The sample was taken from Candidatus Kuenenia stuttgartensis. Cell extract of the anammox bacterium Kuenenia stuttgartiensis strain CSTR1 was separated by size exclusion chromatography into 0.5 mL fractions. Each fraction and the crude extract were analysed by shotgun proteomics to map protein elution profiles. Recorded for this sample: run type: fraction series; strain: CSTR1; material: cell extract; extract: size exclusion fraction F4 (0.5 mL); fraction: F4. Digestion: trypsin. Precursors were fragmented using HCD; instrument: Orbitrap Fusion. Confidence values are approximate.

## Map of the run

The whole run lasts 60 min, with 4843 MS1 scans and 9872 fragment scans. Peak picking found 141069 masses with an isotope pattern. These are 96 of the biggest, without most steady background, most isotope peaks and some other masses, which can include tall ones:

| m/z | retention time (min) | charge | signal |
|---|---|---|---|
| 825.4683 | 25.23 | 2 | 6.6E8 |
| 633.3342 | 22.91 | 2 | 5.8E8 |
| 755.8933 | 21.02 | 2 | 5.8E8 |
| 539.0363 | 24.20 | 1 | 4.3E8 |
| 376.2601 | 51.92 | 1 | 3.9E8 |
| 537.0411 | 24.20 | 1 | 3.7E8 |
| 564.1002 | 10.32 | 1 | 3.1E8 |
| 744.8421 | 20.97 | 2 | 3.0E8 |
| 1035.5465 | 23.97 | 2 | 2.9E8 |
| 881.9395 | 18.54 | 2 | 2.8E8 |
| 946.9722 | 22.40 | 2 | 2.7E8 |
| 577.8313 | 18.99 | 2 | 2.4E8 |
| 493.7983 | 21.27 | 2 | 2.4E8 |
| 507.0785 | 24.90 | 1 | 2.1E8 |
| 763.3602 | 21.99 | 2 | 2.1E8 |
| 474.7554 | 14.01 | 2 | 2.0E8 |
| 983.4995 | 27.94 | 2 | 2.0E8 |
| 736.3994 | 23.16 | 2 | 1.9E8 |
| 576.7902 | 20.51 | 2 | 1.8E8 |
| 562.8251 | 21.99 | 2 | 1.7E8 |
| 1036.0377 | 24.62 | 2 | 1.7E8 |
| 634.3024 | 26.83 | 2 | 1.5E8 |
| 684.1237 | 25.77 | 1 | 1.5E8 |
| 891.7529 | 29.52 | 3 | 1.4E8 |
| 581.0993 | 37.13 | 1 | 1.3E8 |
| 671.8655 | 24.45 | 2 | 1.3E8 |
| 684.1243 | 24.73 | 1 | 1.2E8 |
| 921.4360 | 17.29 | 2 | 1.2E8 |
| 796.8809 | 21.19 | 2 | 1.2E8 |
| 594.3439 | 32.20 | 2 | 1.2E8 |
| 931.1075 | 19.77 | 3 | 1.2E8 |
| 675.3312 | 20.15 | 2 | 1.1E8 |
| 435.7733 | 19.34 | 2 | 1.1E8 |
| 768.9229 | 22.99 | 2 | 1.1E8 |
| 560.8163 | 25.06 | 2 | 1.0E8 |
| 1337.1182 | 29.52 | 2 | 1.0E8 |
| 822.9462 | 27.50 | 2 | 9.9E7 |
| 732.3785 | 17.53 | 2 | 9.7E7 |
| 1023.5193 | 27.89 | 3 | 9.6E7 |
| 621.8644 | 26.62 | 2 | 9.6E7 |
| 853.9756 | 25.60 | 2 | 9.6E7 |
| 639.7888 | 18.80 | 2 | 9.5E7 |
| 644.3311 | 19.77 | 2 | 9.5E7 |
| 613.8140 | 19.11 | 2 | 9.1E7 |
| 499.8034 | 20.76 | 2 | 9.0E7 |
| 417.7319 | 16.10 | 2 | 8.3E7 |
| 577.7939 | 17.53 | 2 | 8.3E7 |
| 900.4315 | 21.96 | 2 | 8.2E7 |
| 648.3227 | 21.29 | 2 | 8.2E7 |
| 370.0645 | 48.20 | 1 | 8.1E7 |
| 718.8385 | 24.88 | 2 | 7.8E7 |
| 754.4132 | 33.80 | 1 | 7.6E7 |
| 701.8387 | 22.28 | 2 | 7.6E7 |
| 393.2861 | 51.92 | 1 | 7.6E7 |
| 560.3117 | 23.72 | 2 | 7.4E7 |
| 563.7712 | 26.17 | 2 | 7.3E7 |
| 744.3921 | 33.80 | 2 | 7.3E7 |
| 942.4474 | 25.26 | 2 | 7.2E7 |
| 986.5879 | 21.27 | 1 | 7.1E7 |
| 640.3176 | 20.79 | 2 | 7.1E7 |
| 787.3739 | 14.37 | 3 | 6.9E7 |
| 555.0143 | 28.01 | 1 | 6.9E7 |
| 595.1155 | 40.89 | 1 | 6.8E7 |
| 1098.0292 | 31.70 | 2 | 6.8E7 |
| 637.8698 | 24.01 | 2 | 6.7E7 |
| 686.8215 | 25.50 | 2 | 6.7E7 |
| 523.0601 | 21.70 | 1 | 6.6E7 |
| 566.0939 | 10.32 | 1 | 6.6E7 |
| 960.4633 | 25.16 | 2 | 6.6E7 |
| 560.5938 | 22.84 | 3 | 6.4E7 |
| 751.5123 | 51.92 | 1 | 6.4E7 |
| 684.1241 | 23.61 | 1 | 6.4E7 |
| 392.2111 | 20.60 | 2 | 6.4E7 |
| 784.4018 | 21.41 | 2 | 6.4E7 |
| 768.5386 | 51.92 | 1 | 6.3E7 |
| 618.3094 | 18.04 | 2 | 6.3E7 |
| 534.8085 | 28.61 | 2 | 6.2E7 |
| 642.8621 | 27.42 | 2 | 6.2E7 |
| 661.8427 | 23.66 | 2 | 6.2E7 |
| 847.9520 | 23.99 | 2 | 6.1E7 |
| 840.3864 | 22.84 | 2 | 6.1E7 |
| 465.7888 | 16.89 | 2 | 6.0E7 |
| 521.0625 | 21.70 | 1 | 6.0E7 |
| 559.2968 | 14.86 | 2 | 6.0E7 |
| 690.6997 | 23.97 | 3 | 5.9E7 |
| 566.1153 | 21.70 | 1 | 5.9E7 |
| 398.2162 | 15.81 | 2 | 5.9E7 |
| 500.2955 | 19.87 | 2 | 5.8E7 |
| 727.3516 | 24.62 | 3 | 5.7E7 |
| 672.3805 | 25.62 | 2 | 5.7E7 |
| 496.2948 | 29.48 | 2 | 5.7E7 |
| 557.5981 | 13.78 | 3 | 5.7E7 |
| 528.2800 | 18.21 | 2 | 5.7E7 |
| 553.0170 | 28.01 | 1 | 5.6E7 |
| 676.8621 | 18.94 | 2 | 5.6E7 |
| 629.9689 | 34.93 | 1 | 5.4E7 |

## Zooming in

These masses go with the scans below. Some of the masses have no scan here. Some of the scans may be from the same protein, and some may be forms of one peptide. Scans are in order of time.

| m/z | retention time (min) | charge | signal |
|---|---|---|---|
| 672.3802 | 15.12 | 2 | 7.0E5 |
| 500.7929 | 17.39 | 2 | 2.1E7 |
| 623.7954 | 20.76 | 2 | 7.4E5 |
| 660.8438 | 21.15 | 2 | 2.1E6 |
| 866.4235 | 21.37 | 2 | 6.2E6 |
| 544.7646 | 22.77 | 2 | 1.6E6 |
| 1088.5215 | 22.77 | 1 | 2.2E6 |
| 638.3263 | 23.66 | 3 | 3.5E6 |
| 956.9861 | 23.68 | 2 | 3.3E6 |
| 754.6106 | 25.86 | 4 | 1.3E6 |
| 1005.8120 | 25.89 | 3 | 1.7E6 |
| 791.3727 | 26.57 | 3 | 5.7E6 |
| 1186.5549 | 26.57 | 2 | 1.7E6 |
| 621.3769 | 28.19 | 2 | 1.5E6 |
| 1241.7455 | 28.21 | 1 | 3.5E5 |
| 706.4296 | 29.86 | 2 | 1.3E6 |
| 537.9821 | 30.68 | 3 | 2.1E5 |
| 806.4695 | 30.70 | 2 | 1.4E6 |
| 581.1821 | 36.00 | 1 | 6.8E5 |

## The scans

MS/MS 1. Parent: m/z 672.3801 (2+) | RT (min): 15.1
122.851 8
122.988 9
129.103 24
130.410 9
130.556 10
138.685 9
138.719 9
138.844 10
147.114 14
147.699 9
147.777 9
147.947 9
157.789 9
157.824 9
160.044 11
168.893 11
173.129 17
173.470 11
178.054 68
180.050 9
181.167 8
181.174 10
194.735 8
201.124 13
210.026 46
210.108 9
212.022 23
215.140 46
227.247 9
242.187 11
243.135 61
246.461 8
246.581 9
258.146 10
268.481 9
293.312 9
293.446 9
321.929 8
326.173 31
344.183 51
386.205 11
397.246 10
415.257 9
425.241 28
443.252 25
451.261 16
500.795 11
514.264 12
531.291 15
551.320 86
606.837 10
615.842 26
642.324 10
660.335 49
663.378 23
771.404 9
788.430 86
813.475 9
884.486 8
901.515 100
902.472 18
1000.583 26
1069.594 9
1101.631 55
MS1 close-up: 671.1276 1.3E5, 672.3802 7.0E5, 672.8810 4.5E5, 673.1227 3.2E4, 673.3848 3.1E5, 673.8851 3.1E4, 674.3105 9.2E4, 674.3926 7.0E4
Rank 1: LETVIKEQQQK, 0.99
Assigned peaks: {"147.114": "y_1", "531.291": "y_4", "660.335": "y_5", "788.430": "y_6", "901.515": "y_7", "451.261": "y_7 2+", "1000.583": "y_8", "500.795": "y_8 2+", "1101.631": "y_9", "551.320": "y_9 2+", "615.842": "y_10 2+", "243.135": "b_2", "344.183": "b_3", "443.252": "b_4", "813.475": "b_7", "1069.594": "b_9", "129.103": "y_1-H2O", "258.146": "y_2-NH3", "386.205": "y_3-NH3", "514.264": "y_4-NH3", "642.324": "y_5-H2O", "771.404": "y_6-NH3", "884.486": "y_7-NH3", "606.837": "y_10-H2O 2+", "326.173": "b_3-H2O", "425.241": "b_4-H2O", "215.140": "a_2", "415.257": "a_4", "663.378": "prec-H2O 2+", "173.129": "internal-TV-CO", "201.124": "internal-TV", "242.187": "internal-IK"}

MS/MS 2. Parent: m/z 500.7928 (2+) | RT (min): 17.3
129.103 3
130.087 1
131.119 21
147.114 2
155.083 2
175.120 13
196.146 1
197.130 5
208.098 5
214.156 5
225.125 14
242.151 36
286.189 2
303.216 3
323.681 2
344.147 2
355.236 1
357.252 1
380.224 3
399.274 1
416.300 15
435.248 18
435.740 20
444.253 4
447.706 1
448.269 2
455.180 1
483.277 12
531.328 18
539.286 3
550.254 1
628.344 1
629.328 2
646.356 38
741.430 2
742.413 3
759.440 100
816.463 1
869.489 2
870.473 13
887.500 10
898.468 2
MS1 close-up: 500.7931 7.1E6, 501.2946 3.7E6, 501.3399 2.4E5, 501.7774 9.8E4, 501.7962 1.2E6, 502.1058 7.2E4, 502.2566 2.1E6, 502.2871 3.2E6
Rank 1: LQIDDIKR, 0.99
Assigned peaks: {"175.120": "y_1", "303.216": "y_2", "416.300": "y_3", "531.328": "y_4", "646.356": "y_5", "323.681": "y_5 2+", "759.440": "y_6", "380.224": "y_6 2+", "887.500": "y_7", "444.253": "y_7 2+", "242.151": "b_2", "355.236": "b_3", "286.189": "y_2-NH3", "399.274": "y_3-NH3", "628.344": "y_5-H2O", "629.328": "y_5-NH3", "741.430": "y_6-H2O", "742.413": "y_6-NH3", "869.489": "y_7-H2O", "870.473": "y_7-NH3", "435.248": "y_7-H2O 2+", "435.740": "y_7-NH3 2+", "225.125": "b_2-NH3", "214.156": "a_2", "344.147": "internal-IDD"}

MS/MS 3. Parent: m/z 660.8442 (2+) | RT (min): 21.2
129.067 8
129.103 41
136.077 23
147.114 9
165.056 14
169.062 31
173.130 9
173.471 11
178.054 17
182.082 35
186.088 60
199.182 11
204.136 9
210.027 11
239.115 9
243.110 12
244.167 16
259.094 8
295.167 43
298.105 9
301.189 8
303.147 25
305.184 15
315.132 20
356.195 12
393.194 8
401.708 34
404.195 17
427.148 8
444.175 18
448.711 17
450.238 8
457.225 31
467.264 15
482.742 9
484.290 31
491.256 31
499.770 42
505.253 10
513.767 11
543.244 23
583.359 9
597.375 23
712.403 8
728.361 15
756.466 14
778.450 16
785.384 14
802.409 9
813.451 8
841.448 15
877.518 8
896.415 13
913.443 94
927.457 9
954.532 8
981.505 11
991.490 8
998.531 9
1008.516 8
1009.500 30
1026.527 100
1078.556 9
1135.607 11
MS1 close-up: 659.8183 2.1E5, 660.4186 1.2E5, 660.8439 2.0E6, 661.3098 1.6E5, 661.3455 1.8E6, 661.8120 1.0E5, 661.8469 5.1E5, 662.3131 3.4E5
Rank 1: GQEEVKNQLIY, 0.99
Assigned peaks: {"182.082": "y_1", "295.167": "y_2", "778.450": "y_6", "877.518": "y_7", "1135.607": "y_9", "186.088": "b_2", "315.132": "b_3", "444.175": "b_4", "543.244": "b_5", "785.384": "b_7", "393.194": "b_7 2+", "913.443": "b_8", "457.225": "b_8 2+", "1026.527": "b_9", "513.767": "b_9 2+", "169.062": "b_2-NH3", "298.105": "b_3-NH3", "427.148": "b_4-NH3", "896.415": "b_8-NH3", "448.711": "b_8-NH3 2+", "1008.516": "b_9-H2O", "1009.500": "b_9-NH3", "505.253": "b_9-NH3 2+", "998.531": "a_9", "243.110": "internal-NQ", "259.094": "internal-EE", "356.195": "internal-NQL", "484.290": "internal-KNQL", "136.077": "immonium Y"}

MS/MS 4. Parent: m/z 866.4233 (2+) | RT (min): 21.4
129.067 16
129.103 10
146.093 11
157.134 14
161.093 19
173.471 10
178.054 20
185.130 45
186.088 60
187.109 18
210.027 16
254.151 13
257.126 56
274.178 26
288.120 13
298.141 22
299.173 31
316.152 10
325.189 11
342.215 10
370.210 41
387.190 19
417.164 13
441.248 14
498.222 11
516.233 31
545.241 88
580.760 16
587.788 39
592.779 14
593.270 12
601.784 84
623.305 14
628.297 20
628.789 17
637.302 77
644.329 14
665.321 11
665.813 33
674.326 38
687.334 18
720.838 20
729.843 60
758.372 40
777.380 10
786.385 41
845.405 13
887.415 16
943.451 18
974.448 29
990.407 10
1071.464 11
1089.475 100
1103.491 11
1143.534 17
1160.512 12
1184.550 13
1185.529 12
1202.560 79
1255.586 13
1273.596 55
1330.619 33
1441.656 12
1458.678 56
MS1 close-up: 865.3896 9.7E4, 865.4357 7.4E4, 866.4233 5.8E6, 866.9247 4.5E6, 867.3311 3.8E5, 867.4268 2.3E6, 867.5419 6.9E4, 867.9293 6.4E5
Rank 1: VSEAEKNSEDLAGQIAA, 0.99
Assigned peaks: {"161.093": "y_2", "274.178": "y_3", "187.109": "b_2", "316.152": "b_3", "387.190": "b_4", "516.233": "b_5", "644.329": "b_6", "758.372": "b_7", "845.405": "b_8", "974.448": "b_9", "1089.475": "b_10", "545.241": "b_10 2+", "1202.560": "b_11", "601.784": "b_11 2+", "1273.596": "b_12", "637.302": "b_12 2+", "1330.619": "b_13", "665.813": "b_13 2+", "1458.678": "b_14", "729.843": "b_14 2+", "786.385": "b_15 2+", "298.141": "b_3-H2O", "498.222": "b_5-H2O", "1071.464": "b_10-H2O", "1184.550": "b_11-H2O", "1185.529": "b_11-NH3", "592.779": "b_11-H2O 2+", "593.270": "b_11-NH3 2+", "1255.586": "b_12-H2O", "628.297": "b_12-H2O 2+", "628.789": "b_12-NH3 2+", "1441.656": "b_14-NH3", "720.838": "b_14-H2O 2+", "777.380": "b_15-H2O 2+", "129.067": "internal-AG", "157.134": "internal-LA-CO", "185.130": "internal-LA", "186.088": "internal-GQ", "257.126": "internal-AGQ", "288.120": "internal-SEA", "299.173": "internal-GQI", "370.210": "internal-LAGQ", "417.164": "internal-SEAE"}

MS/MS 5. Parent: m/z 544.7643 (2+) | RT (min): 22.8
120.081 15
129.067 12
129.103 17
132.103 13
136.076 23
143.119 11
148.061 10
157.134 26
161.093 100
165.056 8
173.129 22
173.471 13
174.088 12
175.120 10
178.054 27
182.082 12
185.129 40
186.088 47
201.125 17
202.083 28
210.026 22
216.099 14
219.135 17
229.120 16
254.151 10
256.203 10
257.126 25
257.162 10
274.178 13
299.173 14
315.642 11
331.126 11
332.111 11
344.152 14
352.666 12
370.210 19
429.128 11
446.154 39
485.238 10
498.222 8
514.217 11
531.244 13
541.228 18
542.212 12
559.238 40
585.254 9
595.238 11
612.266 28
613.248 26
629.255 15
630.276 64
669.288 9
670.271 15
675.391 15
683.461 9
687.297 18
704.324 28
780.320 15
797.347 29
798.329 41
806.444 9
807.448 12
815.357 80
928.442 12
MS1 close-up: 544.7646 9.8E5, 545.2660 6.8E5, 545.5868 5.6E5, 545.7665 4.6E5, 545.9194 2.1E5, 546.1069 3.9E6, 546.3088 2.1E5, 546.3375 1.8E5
Compared with scan 4, this peptide measures about 643.32 Da lighter. Shared peaks include that scan's y_2 and y_3. Shifted by that mass: that scan's b_8 to 202.083 (b_2 here), b_9 to 331.126 (b_3 here), b_10 to 446.154 (b_4 here), b_11 to 559.238 (b_5 here), b_12 to 630.276 (b_6 here).
Rank 1: NSEDLAGQIAA, 0.99
Assigned peaks: {"161.093": "y_2", "274.178": "y_3", "202.083": "b_2", "331.126": "b_3", "446.154": "b_4", "559.238": "b_5", "630.276": "b_6", "687.297": "b_7", "815.357": "b_8", "928.442": "b_9", "429.128": "b_4-NH3", "541.228": "b_5-H2O", "542.212": "b_5-NH3", "612.266": "b_6-H2O", "613.248": "b_6-NH3", "669.288": "b_7-H2O", "670.271": "b_7-NH3", "797.347": "b_8-H2O", "798.329": "b_8-NH3", "174.088": "a_2", "531.244": "a_5", "129.067": "internal-AG", "157.134": "internal-LA-CO", "185.129": "internal-LA", "186.088": "internal-GQ", "201.125": "internal-DL-CO", "229.120": "internal-DL", "257.126": "internal-AGQ", "299.173": "internal-GQI", "332.111": "internal-SED", "370.210": "internal-LAGQ"}

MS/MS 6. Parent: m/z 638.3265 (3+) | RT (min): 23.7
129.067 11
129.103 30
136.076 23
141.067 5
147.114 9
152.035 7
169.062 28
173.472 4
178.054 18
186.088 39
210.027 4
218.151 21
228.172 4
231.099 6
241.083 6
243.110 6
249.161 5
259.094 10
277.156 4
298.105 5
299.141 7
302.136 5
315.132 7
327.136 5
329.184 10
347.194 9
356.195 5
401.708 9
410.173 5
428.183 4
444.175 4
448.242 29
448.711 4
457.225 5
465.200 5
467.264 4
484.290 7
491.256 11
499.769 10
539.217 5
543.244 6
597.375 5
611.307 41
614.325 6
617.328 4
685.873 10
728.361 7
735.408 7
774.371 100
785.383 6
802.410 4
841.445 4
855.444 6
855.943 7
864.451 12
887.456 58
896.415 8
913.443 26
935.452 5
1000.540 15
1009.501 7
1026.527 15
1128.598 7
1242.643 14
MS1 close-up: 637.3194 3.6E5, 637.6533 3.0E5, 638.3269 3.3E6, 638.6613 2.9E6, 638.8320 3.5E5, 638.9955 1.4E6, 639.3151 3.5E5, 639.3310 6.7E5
Relative to scan 3, this peptide measures about 592.28 Da heavier. Recurring here: that scan's b_2, b_3, b_4, b_5, b_7, b_8, b_8 2+ and b_9. Moved by the same mass: scan 3's y_1 to 774.371 (y_6 here), y_2 to 887.456 (y_7 here).
Rank 1: GQEEVKNQLIYYTEAK, 0.99
Assigned peaks: {"147.114": "y_1", "218.151": "y_2", "347.194": "y_3", "448.242": "y_4", "611.307": "y_5", "774.371": "y_6", "887.456": "y_7", "1000.540": "y_8", "1128.598": "y_9", "1242.643": "y_10", "685.873": "y_11 2+", "735.408": "y_12 2+", "864.451": "y_14 2+", "186.088": "b_2", "315.132": "b_3", "444.175": "b_4", "543.244": "b_5", "785.383": "b_7", "913.443": "b_8", "457.225": "b_8 2+", "1026.527": "b_9", "129.103": "y_1-H2O", "329.184": "y_3-H2O", "855.444": "y_14-H2O 2+", "855.943": "y_14-NH3 2+", "169.062": "b_2-NH3", "298.105": "b_3-NH3", "896.415": "b_8-NH3", "448.711": "b_8-NH3 2+", "1009.501": "b_9-NH3", "228.172": "internal-VK", "231.099": "internal-TE", "241.083": "internal-EE-H2O", "243.110": "internal-NQ", "249.161": "internal-IY-CO", "259.094": "internal-EE", "277.156": "internal-IY", "299.141": "internal-YY-CO", "302.136": "internal-TEA", "327.136": "internal-YY", "356.195": "internal-NQL", "410.173": "internal-YYT-H2O", "428.183": "internal-YYT", "465.200": "internal-YTEA", "484.290": "internal-KNQL", "136.076": "immonium Y"}

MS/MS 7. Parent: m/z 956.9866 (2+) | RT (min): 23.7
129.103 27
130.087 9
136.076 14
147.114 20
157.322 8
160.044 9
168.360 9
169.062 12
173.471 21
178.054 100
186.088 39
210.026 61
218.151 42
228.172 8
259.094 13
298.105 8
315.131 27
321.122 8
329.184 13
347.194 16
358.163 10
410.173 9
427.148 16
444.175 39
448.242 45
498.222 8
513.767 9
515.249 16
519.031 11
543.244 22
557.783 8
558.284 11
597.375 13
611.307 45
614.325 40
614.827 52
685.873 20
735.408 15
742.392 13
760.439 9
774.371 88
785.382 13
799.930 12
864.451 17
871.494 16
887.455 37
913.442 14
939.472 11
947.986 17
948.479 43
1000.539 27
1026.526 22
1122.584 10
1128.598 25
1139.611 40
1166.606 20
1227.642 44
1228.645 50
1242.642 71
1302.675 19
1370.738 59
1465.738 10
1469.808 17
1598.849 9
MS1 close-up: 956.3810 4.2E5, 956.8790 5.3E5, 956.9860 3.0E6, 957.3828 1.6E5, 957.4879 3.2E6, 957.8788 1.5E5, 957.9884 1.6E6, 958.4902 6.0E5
The same neutral mass as scan 6, at another charge and at about the same time. Shared peaks include that scan's y_6, y_7, y_8, y_9, y_10, y_11 2+, y_12 2+ and y_14 2+.
Rank 1: GQEEVKNQLIYYTEAK, 0.99
Assigned peaks: {"147.114": "y_1", "218.151": "y_2", "347.194": "y_3", "448.242": "y_4", "611.307": "y_5", "774.371": "y_6", "887.455": "y_7", "1000.539": "y_8", "1128.598": "y_9", "1242.642": "y_10", "1370.738": "y_11", "685.873": "y_11 2+", "1469.808": "y_12", "735.408": "y_12 2+", "1598.849": "y_13", "799.930": "y_13 2+", "864.451": "y_14 2+", "186.088": "b_2", "315.131": "b_3", "444.175": "b_4", "543.244": "b_5", "785.382": "b_7", "913.442": "b_8", "1026.526": "b_9", "513.767": "b_9 2+", "1139.611": "b_10", "1302.675": "b_11", "1465.738": "b_12", "129.103": "y_1-H2O", "130.087": "y_1-NH3", "329.184": "y_3-H2O", "169.062": "b_2-NH3", "298.105": "b_3-NH3", "427.148": "b_4-NH3", "1122.584": "b_10-NH3", "515.249": "a_5", "947.986": "prec-H2O 2+", "948.479": "prec-NH3 2+", "228.172": "internal-VK", "259.094": "internal-EE", "358.163": "internal-EEV", "136.076": "immonium Y"}

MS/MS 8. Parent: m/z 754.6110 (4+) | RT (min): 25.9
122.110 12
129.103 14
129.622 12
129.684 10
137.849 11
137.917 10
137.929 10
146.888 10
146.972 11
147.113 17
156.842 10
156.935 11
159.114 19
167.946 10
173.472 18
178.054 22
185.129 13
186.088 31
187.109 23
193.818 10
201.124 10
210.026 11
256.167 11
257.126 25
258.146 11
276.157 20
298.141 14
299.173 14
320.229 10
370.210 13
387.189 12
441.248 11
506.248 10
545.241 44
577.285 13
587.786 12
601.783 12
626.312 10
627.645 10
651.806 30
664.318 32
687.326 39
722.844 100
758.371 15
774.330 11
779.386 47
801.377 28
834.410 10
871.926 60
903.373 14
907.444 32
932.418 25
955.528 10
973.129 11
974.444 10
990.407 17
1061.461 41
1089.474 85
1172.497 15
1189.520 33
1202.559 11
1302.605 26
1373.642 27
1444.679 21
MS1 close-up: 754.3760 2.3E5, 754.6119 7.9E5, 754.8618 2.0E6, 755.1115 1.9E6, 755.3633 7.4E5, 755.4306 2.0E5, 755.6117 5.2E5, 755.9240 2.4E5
Relative to scan 4, the neutral mass is about 1283.58 Da heavier. The peaks in common include that scan's b_2, b_4, b_7, b_9, b_10, b_10 2+, b_11 and b_11 2+. Shifted by that mass: that scan's y_2 to 1444.679 (y_13 here).
Rank 1: VSEAEKNSEDLAGQIAALQEMHSATEEK, 0.99
Assigned peaks: {"147.113": "y_1", "276.157": "y_2", "506.248": "y_4", "577.285": "y_5", "664.318": "y_6", "801.377": "y_7", "932.418": "y_8", "1061.461": "y_9", "1189.520": "y_10", "1302.605": "y_11", "651.806": "y_11 2+", "1373.642": "y_12", "687.326": "y_12 2+", "1444.679": "y_13", "722.844": "y_13 2+", "779.386": "y_14 2+", "871.926": "y_16 2+", "907.444": "y_17 2+", "187.109": "b_2", "387.189": "b_4", "758.371": "b_7", "974.444": "b_9", "1089.474": "b_10", "545.241": "b_10 2+", "1202.559": "b_11", "601.783": "b_11 2+", "129.103": "y_1-H2O", "258.146": "y_2-H2O", "1172.497": "y_10-NH3", "834.410": "y_15-H2O 2+", "298.141": "b_3-H2O", "626.312": "b_6-H2O", "159.114": "a_2", "185.129": "internal-LA", "186.088": "internal-GQ", "256.167": "internal-IAA", "257.126": "internal-AGQ", "299.173": "internal-GQI", "370.210": "internal-LAGQ"}

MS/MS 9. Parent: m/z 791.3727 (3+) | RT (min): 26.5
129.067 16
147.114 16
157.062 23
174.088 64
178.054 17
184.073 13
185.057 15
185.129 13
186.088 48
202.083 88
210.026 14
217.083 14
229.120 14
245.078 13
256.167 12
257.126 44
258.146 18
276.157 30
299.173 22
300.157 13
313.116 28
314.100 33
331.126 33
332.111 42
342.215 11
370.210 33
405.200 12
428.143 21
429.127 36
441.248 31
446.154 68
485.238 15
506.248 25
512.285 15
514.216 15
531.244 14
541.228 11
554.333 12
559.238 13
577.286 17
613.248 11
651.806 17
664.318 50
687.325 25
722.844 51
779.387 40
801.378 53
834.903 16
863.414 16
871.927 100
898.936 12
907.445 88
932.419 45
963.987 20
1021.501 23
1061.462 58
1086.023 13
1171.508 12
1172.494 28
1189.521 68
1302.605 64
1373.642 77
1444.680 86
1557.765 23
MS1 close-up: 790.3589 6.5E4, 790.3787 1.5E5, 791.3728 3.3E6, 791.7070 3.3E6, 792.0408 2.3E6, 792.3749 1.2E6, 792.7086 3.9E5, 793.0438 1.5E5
Against scan 8, the neutral mass is about 643.32 Da lighter. Recurring here: scan 8's y_11 2+, y_12, y_12 2+, y_13, y_13 2+, y_14 2+, y_16 2+ and y_17 2+. Moved by the same mass: that scan's b_9 to 331.126 (b_3 here), b_10 to 446.154 (b_4 here), b_11 to 559.238 (b_5 here).
Rank 1: NSEDLAGQIAALQEMHSATEEK, 0.99
Assigned peaks: {"147.114": "y_1", "276.157": "y_2", "405.200": "y_3", "506.248": "y_4", "577.286": "y_5", "664.318": "y_6", "801.378": "y_7", "932.419": "y_8", "1061.462": "y_9", "1189.521": "y_10", "1302.605": "y_11", "651.806": "y_11 2+", "1373.642": "y_12", "687.325": "y_12 2+", "1444.680": "y_13", "722.844": "y_13 2+", "1557.765": "y_14", "779.387": "y_14 2+", "871.927": "y_16 2+", "907.445": "y_17 2+", "963.987": "y_18 2+", "1021.501": "y_19 2+", "1086.023": "y_20 2+", "202.083": "b_2", "331.126": "b_3", "446.154": "b_4", "559.238": "b_5", "258.146": "y_2-H2O", "1171.508": "y_10-H2O", "1172.494": "y_10-NH3", "834.903": "y_15-NH3 2+", "863.414": "y_16-NH3 2+", "898.936": "y_17-NH3 2+", "184.073": "b_2-H2O", "185.057": "b_2-NH3", "313.116": "b_3-H2O", "314.100": "b_3-NH3", "428.143": "b_4-H2O", "429.127": "b_4-NH3", "541.228": "b_5-H2O", "613.248": "b_6-NH3", "174.088": "a_2", "531.244": "a_5", "129.067": "internal-AG", "185.129": "internal-LA", "186.088": "internal-GQ", "217.083": "internal-SE", "229.120": "internal-DL", "245.078": "internal-ED", "256.167": "internal-IAA", "257.126": "internal-AGQ", "299.173": "internal-GQI", "300.157": "internal-DLA", "332.111": "internal-SED", "370.210": "internal-LAGQ"}

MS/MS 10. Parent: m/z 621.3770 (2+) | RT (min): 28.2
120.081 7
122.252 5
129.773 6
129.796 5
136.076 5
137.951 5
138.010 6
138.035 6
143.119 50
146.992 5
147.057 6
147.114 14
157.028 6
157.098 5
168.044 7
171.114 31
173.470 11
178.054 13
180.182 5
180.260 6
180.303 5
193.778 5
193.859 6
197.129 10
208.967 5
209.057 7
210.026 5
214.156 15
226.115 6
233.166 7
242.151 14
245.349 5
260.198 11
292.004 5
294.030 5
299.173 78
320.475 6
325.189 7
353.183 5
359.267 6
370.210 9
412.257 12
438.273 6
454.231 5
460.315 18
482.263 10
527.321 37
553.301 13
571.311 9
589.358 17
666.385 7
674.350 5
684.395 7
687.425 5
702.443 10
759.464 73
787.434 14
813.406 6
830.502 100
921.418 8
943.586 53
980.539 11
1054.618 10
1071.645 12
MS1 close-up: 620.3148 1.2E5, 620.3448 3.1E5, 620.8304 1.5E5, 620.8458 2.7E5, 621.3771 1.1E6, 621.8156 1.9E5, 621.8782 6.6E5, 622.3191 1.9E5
Rank 1: GIQIAGLETVIK, 0.99
Assigned peaks: {"147.114": "y_1", "260.198": "y_2", "359.267": "y_3", "460.315": "y_4", "589.358": "y_5", "702.443": "y_6", "759.464": "y_7", "830.502": "y_8", "943.586": "y_9", "1071.645": "y_10", "171.114": "b_2", "299.173": "b_3", "412.257": "b_4", "1054.618": "y_10-NH3", "527.321": "y_10-H2O 2+", "143.119": "a_2", "214.156": "internal-IQ-CO", "242.151": "internal-IQ", "370.210": "internal-QIAG"}

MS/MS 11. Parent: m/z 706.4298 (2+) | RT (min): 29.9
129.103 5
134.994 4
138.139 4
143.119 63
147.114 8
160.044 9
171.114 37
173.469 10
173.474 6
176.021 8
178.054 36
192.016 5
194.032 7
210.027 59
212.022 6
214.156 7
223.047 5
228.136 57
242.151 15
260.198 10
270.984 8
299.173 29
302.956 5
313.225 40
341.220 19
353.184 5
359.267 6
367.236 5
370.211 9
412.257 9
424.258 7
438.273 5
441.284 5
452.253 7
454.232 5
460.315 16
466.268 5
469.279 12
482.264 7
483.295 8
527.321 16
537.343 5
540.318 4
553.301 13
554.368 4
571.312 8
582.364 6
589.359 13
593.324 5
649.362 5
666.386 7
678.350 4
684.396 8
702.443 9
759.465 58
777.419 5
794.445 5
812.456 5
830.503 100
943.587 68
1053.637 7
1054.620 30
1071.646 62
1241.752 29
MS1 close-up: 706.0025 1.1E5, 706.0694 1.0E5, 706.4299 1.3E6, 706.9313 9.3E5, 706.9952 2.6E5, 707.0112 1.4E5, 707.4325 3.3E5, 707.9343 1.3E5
Compared with scan 10, this peptide measures about 170.11 Da heavier. Shared peaks include that scan's y_3, y_4, y_5, y_6, y_7, y_8, y_9 and y_10. Moved by the same mass: scan 10's b_2 to 341.220 (b_4 here), b_3 to 469.279 (b_5 here), b_4 to 582.364 (b_6 here).
Rank 1: AVGIQIAGLETVIK, 0.99
Assigned peaks: {"147.114": "y_1", "260.198": "y_2", "359.267": "y_3", "460.315": "y_4", "589.359": "y_5", "702.443": "y_6", "759.465": "y_7", "830.503": "y_8", "943.587": "y_9", "1071.646": "y_10", "1241.752": "y_12", "171.114": "b_2", "228.136": "b_3", "341.220": "b_4", "469.279": "b_5", "582.364": "b_6", "129.103": "y_1-H2O", "1053.637": "y_10-H2O", "1054.620": "y_10-NH3", "527.321": "y_10-H2O 2+", "452.253": "b_5-NH3", "143.119": "a_2", "313.225": "a_4", "441.284": "a_5", "554.368": "a_6", "214.156": "internal-IQ-CO", "242.151": "internal-IQ", "299.173": "internal-GIQ", "370.211": "internal-QIAG", "412.257": "internal-GIQI"}

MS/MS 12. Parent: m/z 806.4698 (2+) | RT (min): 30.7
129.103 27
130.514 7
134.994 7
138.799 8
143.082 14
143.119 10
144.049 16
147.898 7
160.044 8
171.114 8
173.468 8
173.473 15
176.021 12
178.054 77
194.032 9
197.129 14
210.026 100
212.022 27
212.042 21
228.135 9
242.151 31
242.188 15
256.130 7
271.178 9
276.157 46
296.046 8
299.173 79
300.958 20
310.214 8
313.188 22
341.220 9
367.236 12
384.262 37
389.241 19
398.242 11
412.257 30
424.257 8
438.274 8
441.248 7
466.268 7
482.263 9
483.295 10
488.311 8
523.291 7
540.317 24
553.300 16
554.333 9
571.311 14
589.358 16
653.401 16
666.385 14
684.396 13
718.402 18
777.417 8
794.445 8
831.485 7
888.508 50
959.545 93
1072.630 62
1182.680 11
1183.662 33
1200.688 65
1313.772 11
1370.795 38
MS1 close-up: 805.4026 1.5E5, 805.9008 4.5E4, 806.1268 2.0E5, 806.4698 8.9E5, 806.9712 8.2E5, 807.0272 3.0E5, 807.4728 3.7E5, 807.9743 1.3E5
Relative to scan 10, this peptide measures about 370.19 Da heavier. Moved by the same mass: scan 10's y_5 to 959.545 (y_9 here), y_6 to 1072.630 (y_10 here), y_8 to 1200.688 (y_11 here), y_9 to 1313.772 (y_12 here).
Rank 1: AAVGIQIAGLETVIKE, 0.99
Assigned peaks: {"276.157": "y_2", "389.241": "y_3", "488.311": "y_4", "589.358": "y_5", "718.402": "y_6", "831.485": "y_7", "888.508": "y_8", "959.545": "y_9", "1072.630": "y_10", "1200.688": "y_11", "1313.772": "y_12", "1370.795": "y_13", "143.082": "b_2", "242.151": "b_3", "299.173": "b_4", "412.257": "b_5", "540.317": "b_6", "653.401": "b_7", "1182.680": "y_11-H2O", "1183.662": "y_11-NH3", "523.291": "b_6-NH3", "271.178": "a_4", "384.262": "a_5", "143.119": "internal-AV-CO", "171.114": "internal-AV", "228.135": "internal-AVG", "242.188": "internal-IK", "313.188": "internal-QIA", "341.220": "internal-AVGI", "398.242": "internal-VGIQ"}

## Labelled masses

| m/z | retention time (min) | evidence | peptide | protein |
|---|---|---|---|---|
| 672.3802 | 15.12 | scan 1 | LETVIKEQQQK | Exonuclease SbcC (Q1PZM2) |
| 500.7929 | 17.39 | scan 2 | LQIDDIKR | Exonuclease SbcC (Q1PZM2) |
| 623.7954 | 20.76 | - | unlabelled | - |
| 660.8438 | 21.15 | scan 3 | GQEEVKNQLIY | Exonuclease SbcC (Q1PZM2) |
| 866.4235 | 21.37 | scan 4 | VSEAEKNSEDLAGQIAA | Exonuclease SbcC (Q1PZM2) |
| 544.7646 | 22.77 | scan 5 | NSEDLAGQIAA | Exonuclease SbcC (Q1PZM2) |
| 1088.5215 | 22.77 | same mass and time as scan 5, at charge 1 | NSEDLAGQIAA | Exonuclease SbcC (Q1PZM2) |
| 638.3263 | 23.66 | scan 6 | GQEEVKNQLIYYTEAK | Exonuclease SbcC (Q1PZM2) |
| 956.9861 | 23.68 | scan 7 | GQEEVKNQLIYYTEAK | Exonuclease SbcC (Q1PZM2) |
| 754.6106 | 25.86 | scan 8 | VSEAEKNSEDLAGQIAALQEMHSATEEK | Exonuclease SbcC (Q1PZM2) |
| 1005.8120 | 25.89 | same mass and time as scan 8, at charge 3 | VSEAEKNSEDLAGQIAALQEMHSATEEK | Exonuclease SbcC (Q1PZM2) |
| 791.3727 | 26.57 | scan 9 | NSEDLAGQIAALQEMHSATEEK | Exonuclease SbcC (Q1PZM2) |
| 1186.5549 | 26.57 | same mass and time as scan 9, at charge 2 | NSEDLAGQIAALQEMHSATEEK | Exonuclease SbcC (Q1PZM2) |
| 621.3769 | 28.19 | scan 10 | GIQIAGLETVIK | Exonuclease SbcC (Q1PZM2) |
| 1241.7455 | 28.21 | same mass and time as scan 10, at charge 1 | GIQIAGLETVIK | Exonuclease SbcC (Q1PZM2) |
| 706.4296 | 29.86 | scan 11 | AVGIQIAGLETVIK | Exonuclease SbcC (Q1PZM2) |
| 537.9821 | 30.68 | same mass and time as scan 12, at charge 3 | AAVGIQIAGLETVIKE | Exonuclease SbcC (Q1PZM2) |
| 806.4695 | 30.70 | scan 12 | AAVGIQIAGLETVIKE | Exonuclease SbcC (Q1PZM2) |
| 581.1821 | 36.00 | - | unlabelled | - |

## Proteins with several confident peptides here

- Scans 1, 2, 3, 4, 5, 6, 7, 8, 9, 10, 11 and 12: 11 peptides of Exonuclease SbcC (KsCSTR_07100, Q1PZM2, Kuenenia stuttgartiensis). These scans cover residues 107-154 and 157-180 of its 269 residues.